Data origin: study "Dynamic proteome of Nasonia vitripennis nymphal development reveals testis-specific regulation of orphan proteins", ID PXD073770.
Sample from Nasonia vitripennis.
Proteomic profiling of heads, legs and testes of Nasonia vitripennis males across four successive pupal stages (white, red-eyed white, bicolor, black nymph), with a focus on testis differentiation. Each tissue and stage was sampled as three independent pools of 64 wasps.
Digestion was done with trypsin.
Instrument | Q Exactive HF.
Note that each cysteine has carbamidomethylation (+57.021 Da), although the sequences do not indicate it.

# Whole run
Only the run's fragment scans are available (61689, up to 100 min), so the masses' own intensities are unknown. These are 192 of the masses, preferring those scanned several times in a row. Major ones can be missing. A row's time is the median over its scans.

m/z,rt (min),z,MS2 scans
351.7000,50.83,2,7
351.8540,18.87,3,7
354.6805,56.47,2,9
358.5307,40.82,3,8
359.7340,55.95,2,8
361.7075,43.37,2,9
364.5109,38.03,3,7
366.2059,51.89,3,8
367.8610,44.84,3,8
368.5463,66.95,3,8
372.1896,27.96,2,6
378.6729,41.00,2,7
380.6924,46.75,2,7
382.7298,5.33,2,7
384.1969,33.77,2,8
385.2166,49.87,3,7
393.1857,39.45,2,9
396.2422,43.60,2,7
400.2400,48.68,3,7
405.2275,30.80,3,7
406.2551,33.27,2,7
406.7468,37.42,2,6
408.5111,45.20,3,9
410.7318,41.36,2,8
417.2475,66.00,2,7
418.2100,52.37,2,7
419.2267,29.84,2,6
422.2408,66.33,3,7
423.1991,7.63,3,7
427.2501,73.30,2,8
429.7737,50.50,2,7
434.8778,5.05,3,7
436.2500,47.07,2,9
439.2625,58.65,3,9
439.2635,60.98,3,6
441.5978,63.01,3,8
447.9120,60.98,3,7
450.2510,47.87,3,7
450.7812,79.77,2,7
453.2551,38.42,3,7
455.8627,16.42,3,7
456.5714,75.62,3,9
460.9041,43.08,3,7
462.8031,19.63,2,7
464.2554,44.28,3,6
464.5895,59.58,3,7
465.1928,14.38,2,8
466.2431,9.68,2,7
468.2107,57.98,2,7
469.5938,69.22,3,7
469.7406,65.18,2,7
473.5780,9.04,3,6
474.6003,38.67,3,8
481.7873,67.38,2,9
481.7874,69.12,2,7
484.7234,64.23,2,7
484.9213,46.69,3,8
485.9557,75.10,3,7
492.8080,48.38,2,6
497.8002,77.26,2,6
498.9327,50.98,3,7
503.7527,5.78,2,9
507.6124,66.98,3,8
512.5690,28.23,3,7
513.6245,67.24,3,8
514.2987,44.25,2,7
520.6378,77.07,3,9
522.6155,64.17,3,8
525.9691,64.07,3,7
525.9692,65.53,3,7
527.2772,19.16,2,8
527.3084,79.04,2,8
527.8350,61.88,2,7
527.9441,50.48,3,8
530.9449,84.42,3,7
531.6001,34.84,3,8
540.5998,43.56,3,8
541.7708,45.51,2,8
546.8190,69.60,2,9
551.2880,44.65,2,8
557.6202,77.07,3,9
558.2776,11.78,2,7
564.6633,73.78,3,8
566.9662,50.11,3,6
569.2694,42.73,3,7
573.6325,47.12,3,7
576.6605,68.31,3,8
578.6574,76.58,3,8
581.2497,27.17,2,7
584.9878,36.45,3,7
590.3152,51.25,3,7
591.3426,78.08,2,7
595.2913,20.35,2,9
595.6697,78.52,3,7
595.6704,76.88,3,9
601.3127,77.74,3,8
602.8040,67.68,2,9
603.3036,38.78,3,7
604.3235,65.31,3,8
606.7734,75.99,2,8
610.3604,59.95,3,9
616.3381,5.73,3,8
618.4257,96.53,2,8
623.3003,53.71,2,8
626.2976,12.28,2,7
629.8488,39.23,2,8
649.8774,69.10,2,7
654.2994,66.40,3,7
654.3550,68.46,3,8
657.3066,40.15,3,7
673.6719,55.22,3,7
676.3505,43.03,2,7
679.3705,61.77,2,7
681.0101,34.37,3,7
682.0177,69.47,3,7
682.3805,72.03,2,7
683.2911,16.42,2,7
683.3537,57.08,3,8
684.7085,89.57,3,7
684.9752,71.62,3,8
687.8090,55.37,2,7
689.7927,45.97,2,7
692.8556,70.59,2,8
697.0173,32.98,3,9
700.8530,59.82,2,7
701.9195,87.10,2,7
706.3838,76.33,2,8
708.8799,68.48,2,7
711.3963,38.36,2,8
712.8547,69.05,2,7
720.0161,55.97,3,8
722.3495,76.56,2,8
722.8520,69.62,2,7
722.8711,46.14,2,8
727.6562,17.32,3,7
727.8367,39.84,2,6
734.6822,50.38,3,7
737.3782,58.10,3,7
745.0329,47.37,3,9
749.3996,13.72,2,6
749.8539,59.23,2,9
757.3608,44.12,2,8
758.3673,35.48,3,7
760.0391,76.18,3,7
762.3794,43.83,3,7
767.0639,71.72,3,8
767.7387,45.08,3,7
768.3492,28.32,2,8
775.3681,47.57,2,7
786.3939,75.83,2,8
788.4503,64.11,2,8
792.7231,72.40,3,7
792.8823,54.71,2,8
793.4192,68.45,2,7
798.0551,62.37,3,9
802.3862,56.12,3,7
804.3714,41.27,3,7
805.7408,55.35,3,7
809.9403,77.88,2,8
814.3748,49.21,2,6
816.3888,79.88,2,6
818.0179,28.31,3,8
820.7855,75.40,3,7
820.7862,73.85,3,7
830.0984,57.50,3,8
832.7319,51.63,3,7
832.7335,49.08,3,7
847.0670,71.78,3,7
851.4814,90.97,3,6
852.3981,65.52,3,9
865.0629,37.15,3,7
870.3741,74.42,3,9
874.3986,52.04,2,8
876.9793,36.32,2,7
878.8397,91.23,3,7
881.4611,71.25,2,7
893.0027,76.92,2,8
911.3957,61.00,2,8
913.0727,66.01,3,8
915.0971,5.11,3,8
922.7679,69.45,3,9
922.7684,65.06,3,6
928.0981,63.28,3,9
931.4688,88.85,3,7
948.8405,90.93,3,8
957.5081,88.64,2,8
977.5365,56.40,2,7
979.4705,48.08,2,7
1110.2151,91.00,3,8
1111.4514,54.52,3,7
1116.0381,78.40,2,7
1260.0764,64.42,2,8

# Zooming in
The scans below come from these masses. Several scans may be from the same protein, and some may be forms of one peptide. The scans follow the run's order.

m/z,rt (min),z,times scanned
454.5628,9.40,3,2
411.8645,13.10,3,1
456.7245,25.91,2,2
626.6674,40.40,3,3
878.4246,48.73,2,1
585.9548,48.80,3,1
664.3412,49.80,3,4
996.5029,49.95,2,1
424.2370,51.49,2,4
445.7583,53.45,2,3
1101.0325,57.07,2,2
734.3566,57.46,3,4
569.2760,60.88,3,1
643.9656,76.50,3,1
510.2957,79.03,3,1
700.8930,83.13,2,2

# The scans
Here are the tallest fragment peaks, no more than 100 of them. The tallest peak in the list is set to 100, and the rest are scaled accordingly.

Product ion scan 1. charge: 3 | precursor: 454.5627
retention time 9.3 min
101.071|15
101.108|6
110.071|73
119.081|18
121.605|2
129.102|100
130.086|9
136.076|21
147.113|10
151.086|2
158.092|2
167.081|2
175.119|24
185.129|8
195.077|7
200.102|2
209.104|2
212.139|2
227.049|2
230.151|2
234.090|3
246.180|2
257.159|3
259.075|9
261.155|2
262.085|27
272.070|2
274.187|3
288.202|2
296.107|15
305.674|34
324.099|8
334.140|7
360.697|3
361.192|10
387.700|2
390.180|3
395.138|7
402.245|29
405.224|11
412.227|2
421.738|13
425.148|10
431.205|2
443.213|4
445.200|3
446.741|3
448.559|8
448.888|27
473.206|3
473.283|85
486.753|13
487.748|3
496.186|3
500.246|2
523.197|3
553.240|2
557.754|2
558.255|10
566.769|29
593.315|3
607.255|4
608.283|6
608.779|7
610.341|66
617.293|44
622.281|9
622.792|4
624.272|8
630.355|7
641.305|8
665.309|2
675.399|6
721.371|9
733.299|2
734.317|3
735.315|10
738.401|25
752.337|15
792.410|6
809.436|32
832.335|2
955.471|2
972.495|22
Peak identities:
101.071	imm(Q)
101.108	a1+
110.071	imm(H)
136.076	imm(Y)
158.092	y1-NH3+
175.119	y1+
200.102	int AQ
209.104	int HA
212.139	b2-H2O+
230.151	b2+
234.090	int TC-CO
257.159	y2-NH3+
262.085	int TC
274.187	y2+
296.107	int CY-CO
305.674	y5++
324.099	int CY
361.192	y6-NH3++
390.180	b3+
395.138	int CYA
402.245	y3+
405.224	y7++
425.148	int TCY
445.200	b7++
448.559	parent-H2O+++
448.888	parent-NH3+++
473.283	y4+
486.753	y8++
496.186	int TCYA
523.197	int CYAQ
553.240	b4+
558.255	y9-NH3++
566.769	y9++
593.315	y5-NH3+
607.255	b5-NH3+
608.283	y10-H2O++
608.779	y10-NH3++
610.341	y5+
617.293	y10++
721.371	y6-NH3+
735.315	b6-NH3+
738.401	y6+
752.337	b6+
792.410	y7-NH3+
809.436	y7+
955.471	y8-NH3+
972.495	y8+
Likeliest peptide: KTCYAQHAQVR 99%
Protein: Small ribosomal subunit protein eS1 (100115751, A0A7M7LJ09)

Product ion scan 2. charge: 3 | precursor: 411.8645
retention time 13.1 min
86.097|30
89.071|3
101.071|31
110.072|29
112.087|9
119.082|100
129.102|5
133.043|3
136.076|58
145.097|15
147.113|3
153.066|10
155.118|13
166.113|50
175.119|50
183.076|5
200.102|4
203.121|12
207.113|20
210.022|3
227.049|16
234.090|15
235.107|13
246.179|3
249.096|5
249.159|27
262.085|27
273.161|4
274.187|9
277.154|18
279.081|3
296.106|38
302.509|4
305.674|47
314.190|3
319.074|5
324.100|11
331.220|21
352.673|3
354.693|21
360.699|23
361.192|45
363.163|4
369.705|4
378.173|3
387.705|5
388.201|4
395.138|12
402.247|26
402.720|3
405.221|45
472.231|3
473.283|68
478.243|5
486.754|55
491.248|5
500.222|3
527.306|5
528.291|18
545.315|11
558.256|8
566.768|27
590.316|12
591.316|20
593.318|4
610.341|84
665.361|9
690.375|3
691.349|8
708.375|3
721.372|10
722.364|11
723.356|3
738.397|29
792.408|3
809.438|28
Compared with scan 1, the neutral mass is about 128.09 Da lighter. The peaks in common include that scan's y4+, y5+, y5++, y6+, y7+, y7++, y8++ and y9++. Shifted by that mass: that scan's b3+ to 262.085 (b2+ here).
Peak identities:
101.071	imm(Q)
110.072	imm(H)
112.087	imm(R-NH3)
133.043	imm(C(cam))
136.076	imm(Y)
175.119	y1+
200.102	int AQ
207.113	int YA-CO
234.090	a2+
235.107	int YA
262.085	b2+
274.187	y2+
296.106	int CY-CO
305.674	y5++
324.100	int CY
361.192	y6-NH3++
363.163	int YAQ
369.705	y6++
395.138	int CYA
402.247	y3+
405.221	y7++
473.283	y4+
478.243	y8-NH3++
486.754	y8++
500.222	int YAQH
558.256	y9-NH3++
566.768	y9++
593.318	y5-NH3+
610.341	y5+
721.372	y6-NH3+
738.397	y6+
792.408	y7-NH3+
809.438	y7+
Likeliest peptide: TCYAQHAQVR 99%
Protein: Small ribosomal subunit protein eS1 (100115751, A0A7M7LJ09)

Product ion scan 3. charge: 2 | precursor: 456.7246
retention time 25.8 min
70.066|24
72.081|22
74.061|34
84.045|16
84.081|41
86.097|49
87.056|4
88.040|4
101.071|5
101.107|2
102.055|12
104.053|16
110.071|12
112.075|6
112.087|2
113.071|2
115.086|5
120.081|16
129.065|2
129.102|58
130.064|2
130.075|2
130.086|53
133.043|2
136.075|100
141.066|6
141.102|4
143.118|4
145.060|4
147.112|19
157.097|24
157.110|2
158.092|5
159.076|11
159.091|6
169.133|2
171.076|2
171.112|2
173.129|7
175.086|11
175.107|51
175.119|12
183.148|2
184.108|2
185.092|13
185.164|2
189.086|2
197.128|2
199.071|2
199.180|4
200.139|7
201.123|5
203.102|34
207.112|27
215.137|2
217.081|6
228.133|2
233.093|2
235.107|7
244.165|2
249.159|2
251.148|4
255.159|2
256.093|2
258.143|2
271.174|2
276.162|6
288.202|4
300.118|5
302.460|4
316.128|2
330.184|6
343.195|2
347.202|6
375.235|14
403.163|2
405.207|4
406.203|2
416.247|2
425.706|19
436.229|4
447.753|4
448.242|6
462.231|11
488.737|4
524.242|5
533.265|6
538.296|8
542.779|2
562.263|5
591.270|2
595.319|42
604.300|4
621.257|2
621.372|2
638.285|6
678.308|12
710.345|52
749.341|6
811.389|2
Peak identities:
74.061	a1+
86.097	imm(L/I)
88.040	imm(D)
112.087	imm(R-NH3)
136.075	imm(Y)
157.110	y1-H2O+
158.092	y1-NH3+
173.129	int SL-CO
175.107	a2+
175.119	y1+
185.092	b2-H2O+
189.086	int TD-CO
199.071	int TD-H2O
201.123	int SL
203.102	b2+
217.081	int TD
271.174	y2-NH3+
288.202	y2+
300.118	b3-H2O+
375.235	y3+
406.203	y7++
538.296	y4+
595.319	y5+
710.345	y6+
811.389	y7+
Likeliest peptide: TTDGYSLR 99%
Protein: Small ribosomal subunit protein eS1 (100115751, A0A7M7LJ09)

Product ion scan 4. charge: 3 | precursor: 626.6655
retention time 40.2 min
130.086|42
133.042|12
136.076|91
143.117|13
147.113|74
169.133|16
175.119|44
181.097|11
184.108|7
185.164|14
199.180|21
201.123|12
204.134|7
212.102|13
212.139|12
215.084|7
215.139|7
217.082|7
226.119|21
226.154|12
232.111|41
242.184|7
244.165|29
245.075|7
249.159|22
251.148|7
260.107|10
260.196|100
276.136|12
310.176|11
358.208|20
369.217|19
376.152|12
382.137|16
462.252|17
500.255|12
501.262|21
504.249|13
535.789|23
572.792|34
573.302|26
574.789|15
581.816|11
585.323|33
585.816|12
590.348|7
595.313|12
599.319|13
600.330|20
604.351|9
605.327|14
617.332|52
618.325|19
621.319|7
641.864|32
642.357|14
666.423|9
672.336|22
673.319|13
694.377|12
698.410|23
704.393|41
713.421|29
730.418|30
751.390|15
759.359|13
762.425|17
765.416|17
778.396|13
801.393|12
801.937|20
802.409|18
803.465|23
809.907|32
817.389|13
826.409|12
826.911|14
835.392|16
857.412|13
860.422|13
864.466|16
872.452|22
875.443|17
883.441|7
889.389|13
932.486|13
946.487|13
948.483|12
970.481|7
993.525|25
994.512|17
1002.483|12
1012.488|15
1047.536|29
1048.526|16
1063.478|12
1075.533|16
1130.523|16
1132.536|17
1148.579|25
Peak identities:
130.086	y1-NH3+
147.113	y1+
212.139	b2-CH4SO+
260.196	y2+
276.136	b2+
376.152	int M[Oxidation]VE
462.252	y4+
504.249	b4+
574.789	y10++
590.348	y5+
599.319	b5-H2O+
617.332	b5+
704.393	y6+
730.418	b6+
801.393	b14-NH3++
801.937	y14++
803.465	y7+
809.907	b14++
875.443	y15++
946.487	b8+
1047.536	y9+
1075.533	b9+
1148.579	y10+
Likeliest peptide: KM[Oxidation]VELITDEVNKSDLK 99%
Protein: Small ribosomal subunit protein eS1 (100115751, A0A7M7LJ09)

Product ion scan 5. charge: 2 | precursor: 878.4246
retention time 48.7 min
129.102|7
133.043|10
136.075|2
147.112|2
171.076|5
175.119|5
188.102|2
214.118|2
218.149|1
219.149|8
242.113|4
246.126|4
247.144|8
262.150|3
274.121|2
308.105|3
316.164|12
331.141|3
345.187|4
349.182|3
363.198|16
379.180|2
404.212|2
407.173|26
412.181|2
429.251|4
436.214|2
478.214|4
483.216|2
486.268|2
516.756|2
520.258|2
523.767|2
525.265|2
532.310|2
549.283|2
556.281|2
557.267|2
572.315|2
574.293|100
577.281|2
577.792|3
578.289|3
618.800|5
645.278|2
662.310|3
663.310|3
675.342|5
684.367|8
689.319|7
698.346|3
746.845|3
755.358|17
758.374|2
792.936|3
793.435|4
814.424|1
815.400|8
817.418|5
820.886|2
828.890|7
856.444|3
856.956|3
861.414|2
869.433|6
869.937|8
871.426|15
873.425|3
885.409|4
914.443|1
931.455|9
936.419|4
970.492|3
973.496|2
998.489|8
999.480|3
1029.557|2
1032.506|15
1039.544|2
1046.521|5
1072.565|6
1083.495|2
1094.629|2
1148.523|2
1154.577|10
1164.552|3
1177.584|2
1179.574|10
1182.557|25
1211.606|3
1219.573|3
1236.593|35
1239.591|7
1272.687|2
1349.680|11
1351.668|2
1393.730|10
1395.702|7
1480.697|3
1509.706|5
Peak identities:
133.043	imm(C(cam))
175.119	y1+
219.149	a2+
246.126	int CI-CO
247.144	b2+
262.150	y2+
274.121	int CI
308.105	int FC
331.141	int CIG
349.182	y3+
379.180	a3+
407.173	b3+
478.214	int FCIG
516.756	y9++
520.258	b4+
525.265	b9-H2O++
549.283	a5+
556.281	y5-H2O+
557.267	y5-NH3+
574.293	y5+
577.281	b5+
618.800	y11++
675.342	y12++
689.319	y6+
746.845	y13-NH3++
755.358	y13++
817.418	y7+
828.890	y14++
931.455	y8+
1032.506	y9+
1164.552	b10-H2O+
1179.574	y10+
1182.557	b10+
1219.573	y11-NH3+
1236.593	y11+
1349.680	y12+
1509.706	y13+
Likeliest peptide: VFCIGFTNKDPQSSR 99%
Protein: Small ribosomal subunit protein eS1 (100115751, A0A7M7LJ09)

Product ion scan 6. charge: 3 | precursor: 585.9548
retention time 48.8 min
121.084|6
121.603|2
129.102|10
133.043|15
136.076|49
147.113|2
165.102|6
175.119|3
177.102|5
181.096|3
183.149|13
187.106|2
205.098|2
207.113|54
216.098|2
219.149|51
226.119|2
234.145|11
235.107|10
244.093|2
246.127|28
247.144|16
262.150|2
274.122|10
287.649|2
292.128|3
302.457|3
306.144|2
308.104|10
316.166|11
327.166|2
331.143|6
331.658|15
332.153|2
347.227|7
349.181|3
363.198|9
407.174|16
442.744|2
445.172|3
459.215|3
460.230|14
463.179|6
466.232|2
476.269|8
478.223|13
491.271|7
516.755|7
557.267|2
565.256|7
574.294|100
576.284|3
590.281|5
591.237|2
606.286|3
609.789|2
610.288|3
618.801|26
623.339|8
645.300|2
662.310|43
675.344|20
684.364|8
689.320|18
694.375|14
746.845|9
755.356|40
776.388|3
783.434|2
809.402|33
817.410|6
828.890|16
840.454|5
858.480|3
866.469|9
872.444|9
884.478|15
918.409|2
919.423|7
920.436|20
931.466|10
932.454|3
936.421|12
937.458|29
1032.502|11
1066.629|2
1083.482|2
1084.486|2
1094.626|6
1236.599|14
Same neutral mass as scan 5, at another charge and at about the same time. Recurring here: scan 5's y8+, y9+, y9++, y11+, y11++, y12++, y13++ and y14++.
Peak identities:
133.043	imm(C(cam))
175.119	y1+
219.149	a2+
247.144	b2+
262.150	y2+
287.649	y5++
306.144	int GFT
331.143	int CIG
332.153	y3-NH3+
349.181	y3+
407.174	b3+
466.232	y8++
516.755	y9++
557.267	y5-NH3+
574.294	y5+
590.281	y10++
609.789	y11-H2O++
610.288	y11-NH3++
618.801	y11++
675.344	y12++
689.320	y6+
746.845	y13-NH3++
755.356	y13++
817.410	y7+
828.890	y14++
931.466	y8+
1032.502	y9+
1236.599	y11+
Likeliest peptide: VFCIGFTNKDPQSSR 99%
Protein: Small ribosomal subunit protein eS1 (100115751, A0A7M7LJ09)
Probable co-eluting peptide: AYQDAFEISK, 2+, precursor 586.28. Ions: y1+ 147.113, y2+ 234.145, b2+ 235.107, y3+ 347.227, y4+ 476.269, y5+ 623.339, y6+ 694.375, y7+ 809.402, y8+ 937.458

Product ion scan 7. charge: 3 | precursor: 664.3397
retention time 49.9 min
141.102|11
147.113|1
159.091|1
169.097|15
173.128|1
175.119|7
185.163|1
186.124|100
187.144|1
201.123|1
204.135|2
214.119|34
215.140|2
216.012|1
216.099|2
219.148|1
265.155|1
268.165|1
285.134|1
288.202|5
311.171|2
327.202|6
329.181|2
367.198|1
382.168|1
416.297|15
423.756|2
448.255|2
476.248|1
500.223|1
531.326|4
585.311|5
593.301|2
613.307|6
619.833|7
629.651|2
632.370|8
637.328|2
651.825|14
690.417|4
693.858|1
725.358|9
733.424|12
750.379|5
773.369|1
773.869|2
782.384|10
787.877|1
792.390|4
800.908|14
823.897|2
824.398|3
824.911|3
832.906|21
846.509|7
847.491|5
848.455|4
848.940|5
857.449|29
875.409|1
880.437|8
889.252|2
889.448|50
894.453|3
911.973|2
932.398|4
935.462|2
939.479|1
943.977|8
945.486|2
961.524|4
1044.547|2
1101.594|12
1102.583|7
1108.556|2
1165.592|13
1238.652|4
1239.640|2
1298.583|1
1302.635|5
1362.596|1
Peak identities:
175.119	y1+
186.124	a2+
187.144	int LT-CO
214.119	b2+
215.140	int LT
216.099	int TN
285.134	int FH
288.202	y2+
311.171	int LTN-H2O
327.202	b3+
329.181	int LTN
416.297	y3+
423.756	y7++
476.248	int LTNF
500.223	int TNFH
531.326	y4+
593.301	y15+++
632.370	y5+
651.825	y11++
725.358	y12++
733.424	y6+
750.379	y13-CH4SO++
773.369	y13-H2O++
773.869	y13-NH3++
782.384	y13++
800.908	y14-CH4SO++
823.897	y14-H2O++
824.398	y14-NH3++
832.906	y14++
846.509	y7+
857.449	y15-CH4SO++
880.437	y15-H2O++
889.448	y15++
961.524	y8+
1101.594	y10-CH4SO+
1108.556	y9+
1165.592	y10+
1238.652	y11-CH4SO+
1302.635	y11+
Likeliest peptide: NVLTNFHGM[Oxidation]DLTTDKLR 99%
Protein: Small ribosomal subunit protein eS1 (100115751, A0A7M7LJ09)

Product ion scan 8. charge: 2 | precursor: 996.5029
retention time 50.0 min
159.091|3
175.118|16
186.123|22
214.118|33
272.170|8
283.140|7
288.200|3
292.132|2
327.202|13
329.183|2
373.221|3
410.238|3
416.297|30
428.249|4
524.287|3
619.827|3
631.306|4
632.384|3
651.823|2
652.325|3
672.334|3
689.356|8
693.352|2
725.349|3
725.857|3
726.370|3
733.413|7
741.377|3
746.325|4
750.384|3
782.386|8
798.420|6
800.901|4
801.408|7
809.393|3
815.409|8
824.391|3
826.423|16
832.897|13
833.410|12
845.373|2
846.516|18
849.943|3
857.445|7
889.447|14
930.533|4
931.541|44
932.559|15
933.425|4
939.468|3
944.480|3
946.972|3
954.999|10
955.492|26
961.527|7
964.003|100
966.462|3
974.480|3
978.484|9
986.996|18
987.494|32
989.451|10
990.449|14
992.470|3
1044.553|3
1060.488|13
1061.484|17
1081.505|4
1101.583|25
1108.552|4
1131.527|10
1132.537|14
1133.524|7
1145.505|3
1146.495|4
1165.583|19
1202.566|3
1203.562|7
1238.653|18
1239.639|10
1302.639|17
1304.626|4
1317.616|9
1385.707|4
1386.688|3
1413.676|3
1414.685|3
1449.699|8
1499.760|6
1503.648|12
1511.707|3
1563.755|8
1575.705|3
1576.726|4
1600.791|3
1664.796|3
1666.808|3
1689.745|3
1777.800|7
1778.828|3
Peak identities:
175.118	y1+
186.123	a2+
214.118	b2+
288.200	y2+
327.202	b3+
329.183	int LTN
410.238	b4-H2O+
416.297	y3+
428.249	b4+
524.287	b5-H2O+
619.827	y11-CH4SO++
651.823	y11++
652.325	y11++ isotope
672.334	b6-NH3+
689.356	b6+
725.349	y12++
725.857	y12++ isotope
733.413	y6+
750.384	y13-CH4SO++
782.386	y13++
798.420	a7+
800.901	y14-CH4SO++
801.408	y14-CH4SO++ isotope
809.393	b7-NH3+
824.391	y14-NH3++
826.423	b7+
832.897	y14++
846.516	y7+
857.445	y15-CH4SO++
889.447	y15++
961.527	y8+
964.003	parent-CH4SO++
986.996	parent-H2O++
987.494	parent-NH3++
1081.505	b10-CH4SO+
1101.583	y10-CH4SO+
1108.552	y9+
1145.505	b10+
1165.583	y10+
1302.639	y11+
1385.707	y12-CH4SO+
1449.699	y12+
1499.760	y13-CH4SO+
1511.707	b14-CH4SO+
1563.755	y13+
1575.705	b14+
1600.791	y14-CH4SO+
1664.796	y14+
Likeliest peptide: NVLTNFHGM[Oxidation]DLTTDKLR as its M+1 isotope 99%
Protein: Small ribosomal subunit protein eS1 (100115751, A0A7M7LJ09)

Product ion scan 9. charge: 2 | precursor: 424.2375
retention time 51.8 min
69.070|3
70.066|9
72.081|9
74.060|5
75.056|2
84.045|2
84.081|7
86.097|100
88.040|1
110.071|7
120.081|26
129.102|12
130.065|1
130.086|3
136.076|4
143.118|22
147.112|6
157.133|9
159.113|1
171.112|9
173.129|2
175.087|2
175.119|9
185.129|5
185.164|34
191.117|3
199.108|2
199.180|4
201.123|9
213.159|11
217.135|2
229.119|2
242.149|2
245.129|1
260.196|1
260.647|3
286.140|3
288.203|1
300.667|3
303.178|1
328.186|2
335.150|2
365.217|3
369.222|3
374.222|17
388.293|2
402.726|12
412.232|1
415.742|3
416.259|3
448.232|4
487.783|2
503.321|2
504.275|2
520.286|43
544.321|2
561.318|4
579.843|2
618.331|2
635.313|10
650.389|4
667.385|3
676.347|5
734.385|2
Peak identities:
70.066	imm(P)
72.081	imm(V)
74.060	imm(T)
86.097	imm(L/I)
88.040	imm(D)
120.081	imm(F)
175.119	y1+
185.164	a2+
213.159	b2+
217.135	int PF-CO
245.129	int PF
260.647	y4++
328.186	b3+
520.286	y4+
635.313	y5+
734.385	y6+
Likeliest peptide: IVDPFTR 80%
Protein: Small ribosomal subunit protein eS1 (100115751, A0A7M7LJ09), if the peptide is right
Probable co-eluting peptide: GIDLLCR, 2+, precursor 423.73. Ions: b2+ 171.112, b3+ 286.140, y2+ 335.150, y3+ 448.232, y4+ 561.318, y5+ 676.347

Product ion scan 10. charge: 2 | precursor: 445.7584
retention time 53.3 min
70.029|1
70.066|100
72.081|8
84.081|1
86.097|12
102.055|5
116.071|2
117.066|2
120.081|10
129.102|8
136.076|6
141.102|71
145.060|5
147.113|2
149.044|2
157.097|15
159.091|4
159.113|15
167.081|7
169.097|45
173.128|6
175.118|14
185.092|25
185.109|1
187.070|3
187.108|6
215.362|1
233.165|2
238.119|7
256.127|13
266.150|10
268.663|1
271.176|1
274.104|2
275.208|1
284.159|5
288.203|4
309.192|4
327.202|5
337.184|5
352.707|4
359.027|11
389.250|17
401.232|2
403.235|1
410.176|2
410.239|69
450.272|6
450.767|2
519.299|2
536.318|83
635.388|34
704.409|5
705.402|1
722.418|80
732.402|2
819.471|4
Peak identities:
70.066	imm(P)
72.081	imm(V)
86.097	imm(L/I)
120.081	imm(F)
141.102	a2+
157.097	int PS-CO
159.113	int SV-CO
167.081	int PS-H2O
169.097	b2+
175.118	y1+
185.092	int PS
187.108	int SV
238.119	b3-H2O+
256.127	b3+
266.150	int PSV-H2O
268.663	y4++
271.176	y2-NH3+
284.159	int PSV
288.203	y2+
309.192	y5-H2O++
337.184	b4-H2O+
352.707	y6-H2O++
389.250	y3+
401.232	y7-H2O++
410.239	y7++
536.318	y4+
635.388	y5+
704.409	y6-H2O+
722.418	y6+
819.471	y7+
Likeliest peptide: APSVFTLR 99%
Protein: Small ribosomal subunit protein eS1 (100115751, A0A7M7LJ09)

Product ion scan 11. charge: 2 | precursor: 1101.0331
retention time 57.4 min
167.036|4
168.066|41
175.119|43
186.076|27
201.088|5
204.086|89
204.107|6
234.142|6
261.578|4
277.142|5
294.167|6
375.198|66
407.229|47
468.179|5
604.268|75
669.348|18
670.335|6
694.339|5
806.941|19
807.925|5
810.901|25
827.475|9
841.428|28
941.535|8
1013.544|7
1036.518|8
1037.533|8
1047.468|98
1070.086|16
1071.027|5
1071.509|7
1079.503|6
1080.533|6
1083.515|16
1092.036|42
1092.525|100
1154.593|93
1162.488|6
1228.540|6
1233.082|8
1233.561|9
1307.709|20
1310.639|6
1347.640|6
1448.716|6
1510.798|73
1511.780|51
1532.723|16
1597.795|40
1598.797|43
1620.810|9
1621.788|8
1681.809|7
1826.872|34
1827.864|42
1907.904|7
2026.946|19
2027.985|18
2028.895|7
Peak identities:
175.119	y1+
201.088	int AE
277.142	b2-NH3+
294.167	b2+
375.198	y3+
604.268	y5+
669.348	b5+
1047.468	y9+
1092.036	parent-H2O++
1092.525	parent-NH3++
1154.593	b10+
1162.488	y10+
1532.723	y14+
1597.795	b14+
1598.797	b14+ isotope
1826.872	b16+
1827.864	b16+ isotope
1907.904	y17+
2026.946	b18+
Likeliest peptide: HRVFEVSLADLQSDNDAER 90%
Protein: Small ribosomal subunit protein eS1 (100115751, A0A7M7LJ09)

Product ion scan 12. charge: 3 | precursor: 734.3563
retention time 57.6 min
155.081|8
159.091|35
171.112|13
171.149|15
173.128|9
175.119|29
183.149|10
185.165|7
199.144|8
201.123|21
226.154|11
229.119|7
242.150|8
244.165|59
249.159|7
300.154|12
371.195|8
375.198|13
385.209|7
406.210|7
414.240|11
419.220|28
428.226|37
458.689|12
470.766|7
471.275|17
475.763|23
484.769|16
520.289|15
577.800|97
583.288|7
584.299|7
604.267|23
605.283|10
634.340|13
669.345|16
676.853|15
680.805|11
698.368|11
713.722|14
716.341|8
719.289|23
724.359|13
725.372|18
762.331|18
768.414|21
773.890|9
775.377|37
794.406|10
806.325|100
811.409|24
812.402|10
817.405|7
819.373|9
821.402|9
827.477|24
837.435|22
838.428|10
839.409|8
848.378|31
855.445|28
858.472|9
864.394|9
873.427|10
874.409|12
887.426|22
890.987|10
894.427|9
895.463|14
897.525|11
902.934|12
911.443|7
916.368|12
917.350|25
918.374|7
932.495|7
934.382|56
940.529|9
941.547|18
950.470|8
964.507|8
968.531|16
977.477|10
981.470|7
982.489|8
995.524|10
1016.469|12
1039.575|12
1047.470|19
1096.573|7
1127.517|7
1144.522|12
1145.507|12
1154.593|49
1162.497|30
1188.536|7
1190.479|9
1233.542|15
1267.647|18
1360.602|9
Same neutral mass as scan 11, in a different charge state and at about the same time. Shared peaks include scan 11's b5+, b10+, y1+, y3+, y5+, y9+ and y10+.
Peak identities:
173.128	int SL-CO
175.119	y1+
201.123	int SL
229.119	int EV
242.150	int LQ
300.154	int LAD
375.198	y3+
419.220	b7-H2O++
428.226	b7++
458.689	y8-H2O++
475.763	b8-H2O++
484.769	b8++
520.289	b9++
577.800	b10++
604.267	y5+
634.340	b11++
669.345	b5+
698.368	b12++
719.289	y6+
768.414	b6+
806.325	y7+
837.435	b7-H2O+
838.428	b7-NH3+
855.445	b7+
916.368	y8-H2O+
917.350	y8-NH3+
934.382	y8+
940.529	a8+
968.531	b8+
1039.575	b9+
1047.470	y9+
1154.593	b10+
1162.497	y10+
1233.542	y11+
Likeliest peptide: HRVFEVSLADLQSDNDAER 99%
Protein: Small ribosomal subunit protein eS1 (100115751, A0A7M7LJ09)

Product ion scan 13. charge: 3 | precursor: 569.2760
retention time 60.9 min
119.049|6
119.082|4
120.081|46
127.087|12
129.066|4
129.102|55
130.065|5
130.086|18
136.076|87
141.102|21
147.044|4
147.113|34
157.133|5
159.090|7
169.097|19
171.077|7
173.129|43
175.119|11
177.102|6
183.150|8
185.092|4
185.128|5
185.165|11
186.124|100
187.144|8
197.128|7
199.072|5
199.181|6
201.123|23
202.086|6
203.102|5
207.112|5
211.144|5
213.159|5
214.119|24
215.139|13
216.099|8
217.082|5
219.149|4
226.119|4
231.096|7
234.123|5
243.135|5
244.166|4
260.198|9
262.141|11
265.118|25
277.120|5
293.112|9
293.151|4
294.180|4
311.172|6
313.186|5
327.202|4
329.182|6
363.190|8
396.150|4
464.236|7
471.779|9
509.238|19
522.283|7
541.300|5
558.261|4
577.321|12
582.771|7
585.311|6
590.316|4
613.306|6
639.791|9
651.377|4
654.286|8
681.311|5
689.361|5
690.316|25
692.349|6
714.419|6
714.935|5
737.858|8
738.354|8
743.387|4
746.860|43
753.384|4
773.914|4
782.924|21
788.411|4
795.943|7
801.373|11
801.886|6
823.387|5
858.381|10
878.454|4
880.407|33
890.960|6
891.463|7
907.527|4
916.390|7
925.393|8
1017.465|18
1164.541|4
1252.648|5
Against scan 7, the neutral mass is about 285.19 Da lighter. Recurring here: that scan's b2+ and b3+. Moved by the same mass, divided by the ion's charge: that scan's y10+ to 880.407 (y8+ here), y11+ to 1017.465 (y9+ here), y11++ to 509.238 (y9++ here), y12++ to 582.771 (y10++ here), y13++ to 639.791 (y11++ here).
Peak identities:
120.081	imm(F)
129.102	y1-H2O+
130.086	y1-NH3+
147.113	y1+
186.124	a2+
214.119	b2+
262.141	y2+
311.172	int LTN-H2O
327.202	b3+
329.182	int LTN
363.190	y3+
464.236	y4+
509.238	y9++
577.321	y5+
582.771	y10++
639.791	y11++
681.311	y12-H2O++
689.361	b6+
690.316	y12++
692.349	y6+
737.858	y13-H2O++
738.354	y13-NH3++
746.860	y13++
823.387	y7+
880.407	y8+
1017.465	y9+
1164.541	y10+
Likeliest peptide: NVLTNFHGMDLTTDK 90%
Protein: Small ribosomal subunit protein eS1 (100115751, A0A7M7LJ09)

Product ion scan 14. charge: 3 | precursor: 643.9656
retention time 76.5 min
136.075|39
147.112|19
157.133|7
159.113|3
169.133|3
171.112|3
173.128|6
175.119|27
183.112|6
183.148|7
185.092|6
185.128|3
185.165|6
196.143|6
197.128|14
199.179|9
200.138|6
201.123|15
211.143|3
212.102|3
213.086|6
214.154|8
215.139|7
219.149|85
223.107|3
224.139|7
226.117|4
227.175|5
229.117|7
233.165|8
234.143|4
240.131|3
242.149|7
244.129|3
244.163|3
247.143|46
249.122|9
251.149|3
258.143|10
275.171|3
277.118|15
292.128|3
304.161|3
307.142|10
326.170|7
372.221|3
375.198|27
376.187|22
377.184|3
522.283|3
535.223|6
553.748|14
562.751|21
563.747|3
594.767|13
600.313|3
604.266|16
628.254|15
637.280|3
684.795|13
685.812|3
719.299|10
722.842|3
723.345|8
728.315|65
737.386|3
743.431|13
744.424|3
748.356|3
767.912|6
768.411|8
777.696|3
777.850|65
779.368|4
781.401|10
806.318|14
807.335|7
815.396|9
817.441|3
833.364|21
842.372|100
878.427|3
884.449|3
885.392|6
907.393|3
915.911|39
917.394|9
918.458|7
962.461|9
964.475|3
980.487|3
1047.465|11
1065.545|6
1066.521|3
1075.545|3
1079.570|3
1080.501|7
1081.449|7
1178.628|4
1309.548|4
Compared with scan 12, this peptide measures about 271.17 Da lighter. The peaks in common include that scan's y1+, y3+, y5+, y6+, y7+ and y9+.
Peak identities:
157.133	int LA-CO
173.128	int SL-CO
175.119	y1+
183.112	int SL-H2O
185.128	int LA
201.123	int SL
214.154	int LQ-CO
219.149	a2+
229.117	int EV
242.149	int LQ
247.143	b2+
249.122	int FE-CO
277.118	int FE
304.161	y2+
375.198	y3+
376.187	b3+
604.266	y5+
628.254	y11++
684.795	y12++
719.299	y6+
728.315	y13++
777.850	y14++
806.318	y7+
833.364	y15-H2O++
842.372	y15++
907.393	y16-NH3++
915.911	y16++
1047.465	y9+
Likeliest peptide: VFEVSLADLQSDNDAER with a sodium ion in place of a proton (+21.982 Da); the site is not settled 90%
Protein: Small ribosomal subunit protein eS1 (100115751, A0A7M7LJ09)

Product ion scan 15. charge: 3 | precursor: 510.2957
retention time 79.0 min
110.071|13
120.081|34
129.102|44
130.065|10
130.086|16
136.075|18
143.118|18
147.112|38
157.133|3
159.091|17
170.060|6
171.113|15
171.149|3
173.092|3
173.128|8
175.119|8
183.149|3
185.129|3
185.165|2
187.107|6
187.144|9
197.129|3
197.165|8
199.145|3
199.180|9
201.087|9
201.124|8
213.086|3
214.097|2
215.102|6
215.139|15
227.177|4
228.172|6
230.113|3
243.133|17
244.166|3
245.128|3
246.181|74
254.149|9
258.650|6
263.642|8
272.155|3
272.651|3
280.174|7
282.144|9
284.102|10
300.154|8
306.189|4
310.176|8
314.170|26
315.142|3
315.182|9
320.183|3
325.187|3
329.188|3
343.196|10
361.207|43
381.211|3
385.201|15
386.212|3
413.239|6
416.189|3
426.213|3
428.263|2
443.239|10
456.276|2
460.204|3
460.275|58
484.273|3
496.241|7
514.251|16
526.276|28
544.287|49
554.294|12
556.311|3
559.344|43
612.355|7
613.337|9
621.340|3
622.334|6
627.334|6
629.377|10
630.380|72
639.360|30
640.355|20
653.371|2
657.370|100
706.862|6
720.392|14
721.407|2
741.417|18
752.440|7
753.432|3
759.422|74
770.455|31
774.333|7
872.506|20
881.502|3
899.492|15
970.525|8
Peak identities:
129.102	y1-H2O+
130.086	y1-NH3+
143.118	int AV-CO
147.112	y1+
159.091	imm(W)
171.113	int AV
171.149	int VV-CO
173.092	int EA-CO
187.107	int VD-CO
187.144	int TL-CO
197.129	int TL-H2O
199.145	int VV
201.087	int EA
215.102	int VD
215.139	int TL
228.172	y2-H2O+
230.113	int QT
243.133	int IE
246.181	y2+
263.642	b4-H2O++
280.174	y5++
282.144	int EAV-H2O
300.154	int EAV
314.170	int IEA
315.142	int WQ
315.182	b2+
320.183	b5-H2O++
329.188	b5++
343.196	y3-H2O+
361.207	y3+
413.239	int IEAV
416.189	int WQT
426.213	b3-NH3+
443.239	b3+
460.275	y4+
526.276	b4-H2O+
544.287	b4+
559.344	y5+
629.377	a5+
630.380	y6+
639.360	b5-H2O+
657.370	b5+
741.417	y7-H2O+
752.440	b6-H2O+
753.432	b6-NH3+
759.422	y7+
770.455	b6+
872.506	y8+
899.492	b7+
970.525	b8+
Likeliest peptide: KWQTLIEAVVDVK 99%
Protein: Small ribosomal subunit protein eS1 (100115751, A0A7M7LJ09)

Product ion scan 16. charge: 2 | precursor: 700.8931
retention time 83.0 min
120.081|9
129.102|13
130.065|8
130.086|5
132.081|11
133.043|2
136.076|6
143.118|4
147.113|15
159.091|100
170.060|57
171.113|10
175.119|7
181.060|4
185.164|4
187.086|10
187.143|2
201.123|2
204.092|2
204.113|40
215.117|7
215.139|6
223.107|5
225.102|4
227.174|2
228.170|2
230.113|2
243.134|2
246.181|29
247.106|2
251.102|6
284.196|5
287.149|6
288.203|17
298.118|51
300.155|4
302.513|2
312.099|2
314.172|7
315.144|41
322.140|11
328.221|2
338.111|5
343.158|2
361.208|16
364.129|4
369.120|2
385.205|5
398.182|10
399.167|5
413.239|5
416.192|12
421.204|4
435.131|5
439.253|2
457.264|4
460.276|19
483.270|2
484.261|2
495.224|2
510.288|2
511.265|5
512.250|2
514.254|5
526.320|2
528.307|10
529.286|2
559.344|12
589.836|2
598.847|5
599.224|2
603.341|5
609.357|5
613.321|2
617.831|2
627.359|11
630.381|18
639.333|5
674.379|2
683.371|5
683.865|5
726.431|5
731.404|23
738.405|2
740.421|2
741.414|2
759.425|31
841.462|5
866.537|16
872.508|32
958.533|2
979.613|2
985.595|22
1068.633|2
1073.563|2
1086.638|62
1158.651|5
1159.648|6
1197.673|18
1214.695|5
Against scan 15, this peptide measures about 128.09 Da lighter. The peaks in common include that scan's y1+, y2+, y3+, y4+, y5+, y6+, y7+ and y8+. Moved by the same mass: scan 15's b3+ to 315.144 (b2+ here), b4+ to 416.192 (b3+ here).
Peak identities:
129.102	y1-H2O+
130.086	y1-NH3+
143.118	int AV-CO
147.113	y1+
159.091	imm(W)
171.113	int AV
187.143	int TL-CO
215.139	int TL
227.174	int LI
228.170	y2-H2O+
230.113	int QT
243.134	int IE
246.181	y2+
287.149	a2+
298.118	b2-NH3+
300.155	int EAV
314.172	int IEA
315.144	b2+
328.221	int TLI
361.208	y3+
385.205	int AVVD
398.182	b3-H2O+
399.167	b3-NH3+
413.239	int IEAV
416.192	b3+
457.264	int TLIE
460.276	y4+
511.265	b4-H2O+
512.250	b4-NH3+
559.344	y5+
598.847	y11-H2O++
630.381	y6+
741.414	y7-H2O+
759.425	y7+
872.508	y8+
985.595	y9+
1068.633	y10-H2O+
1086.638	y10+
1197.673	y11-NH3+
1214.695	y11+
Likeliest peptide: WQTLIEAVVDVK 99%
Protein: Small ribosomal subunit protein eS1 (100115751, A0A7M7LJ09)

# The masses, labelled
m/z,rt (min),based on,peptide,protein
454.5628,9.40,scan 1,KTCYAQHAQVR,Small ribosomal subunit protein eS1 (A0A7M7LJ09)
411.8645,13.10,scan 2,TCYAQHAQVR,Small ribosomal subunit protein eS1 (A0A7M7LJ09)
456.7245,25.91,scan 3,TTDGYSLR,Small ribosomal subunit protein eS1 (A0A7M7LJ09)
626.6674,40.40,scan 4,KM[Oxidation]VELITDEVNKSDLK,Small ribosomal subunit protein eS1 (A0A7M7LJ09)
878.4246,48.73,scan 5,VFCIGFTNKDPQSSR,Small ribosomal subunit protein eS1 (A0A7M7LJ09)
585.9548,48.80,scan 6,VFCIGFTNKDPQSSR,Small ribosomal subunit protein eS1 (A0A7M7LJ09)
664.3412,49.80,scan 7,NVLTNFHGM[Oxidation]DLTTDKLR,Small ribosomal subunit protein eS1 (A0A7M7LJ09)
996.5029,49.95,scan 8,NVLTNFHGM[Oxidation]DLTTDKLR as its M+1 isotope,Small ribosomal subunit protein eS1 (A0A7M7LJ09)
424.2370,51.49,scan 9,IVDPFTR (uncertain),"Small ribosomal subunit protein eS1 (A0A7M7LJ09), if the peptide is right"
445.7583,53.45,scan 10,APSVFTLR,Small ribosomal subunit protein eS1 (A0A7M7LJ09)
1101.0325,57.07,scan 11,HRVFEVSLADLQSDNDAER,Small ribosomal subunit protein eS1 (A0A7M7LJ09)
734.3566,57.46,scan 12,HRVFEVSLADLQSDNDAER,Small ribosomal subunit protein eS1 (A0A7M7LJ09)
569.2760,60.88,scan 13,NVLTNFHGMDLTTDK,Small ribosomal subunit protein eS1 (A0A7M7LJ09)
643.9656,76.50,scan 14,VFEVSLADLQSDNDAER with a sodium ion in place of a proton (+21.982 Da); the site is not settled,Small ribosomal subunit protein eS1 (A0A7M7LJ09)
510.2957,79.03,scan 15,KWQTLIEAVVDVK,Small ribosomal subunit protein eS1 (A0A7M7LJ09)
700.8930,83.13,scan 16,WQTLIEAVVDVK,Small ribosomal subunit protein eS1 (A0A7M7LJ09)

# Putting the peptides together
- Scans 1, 2, 3, 4, 5, 6, 7, 8, 10, 11, 12, 13, 14, 15 and 16: 12 peptides of Small ribosomal subunit protein eS1 (100115751, A0A7M7LJ09). These scans cover residues 35-42, 64-82, 98-114, 119-165 and 170-185 of its 267 residues. Scan 9 may belong here too.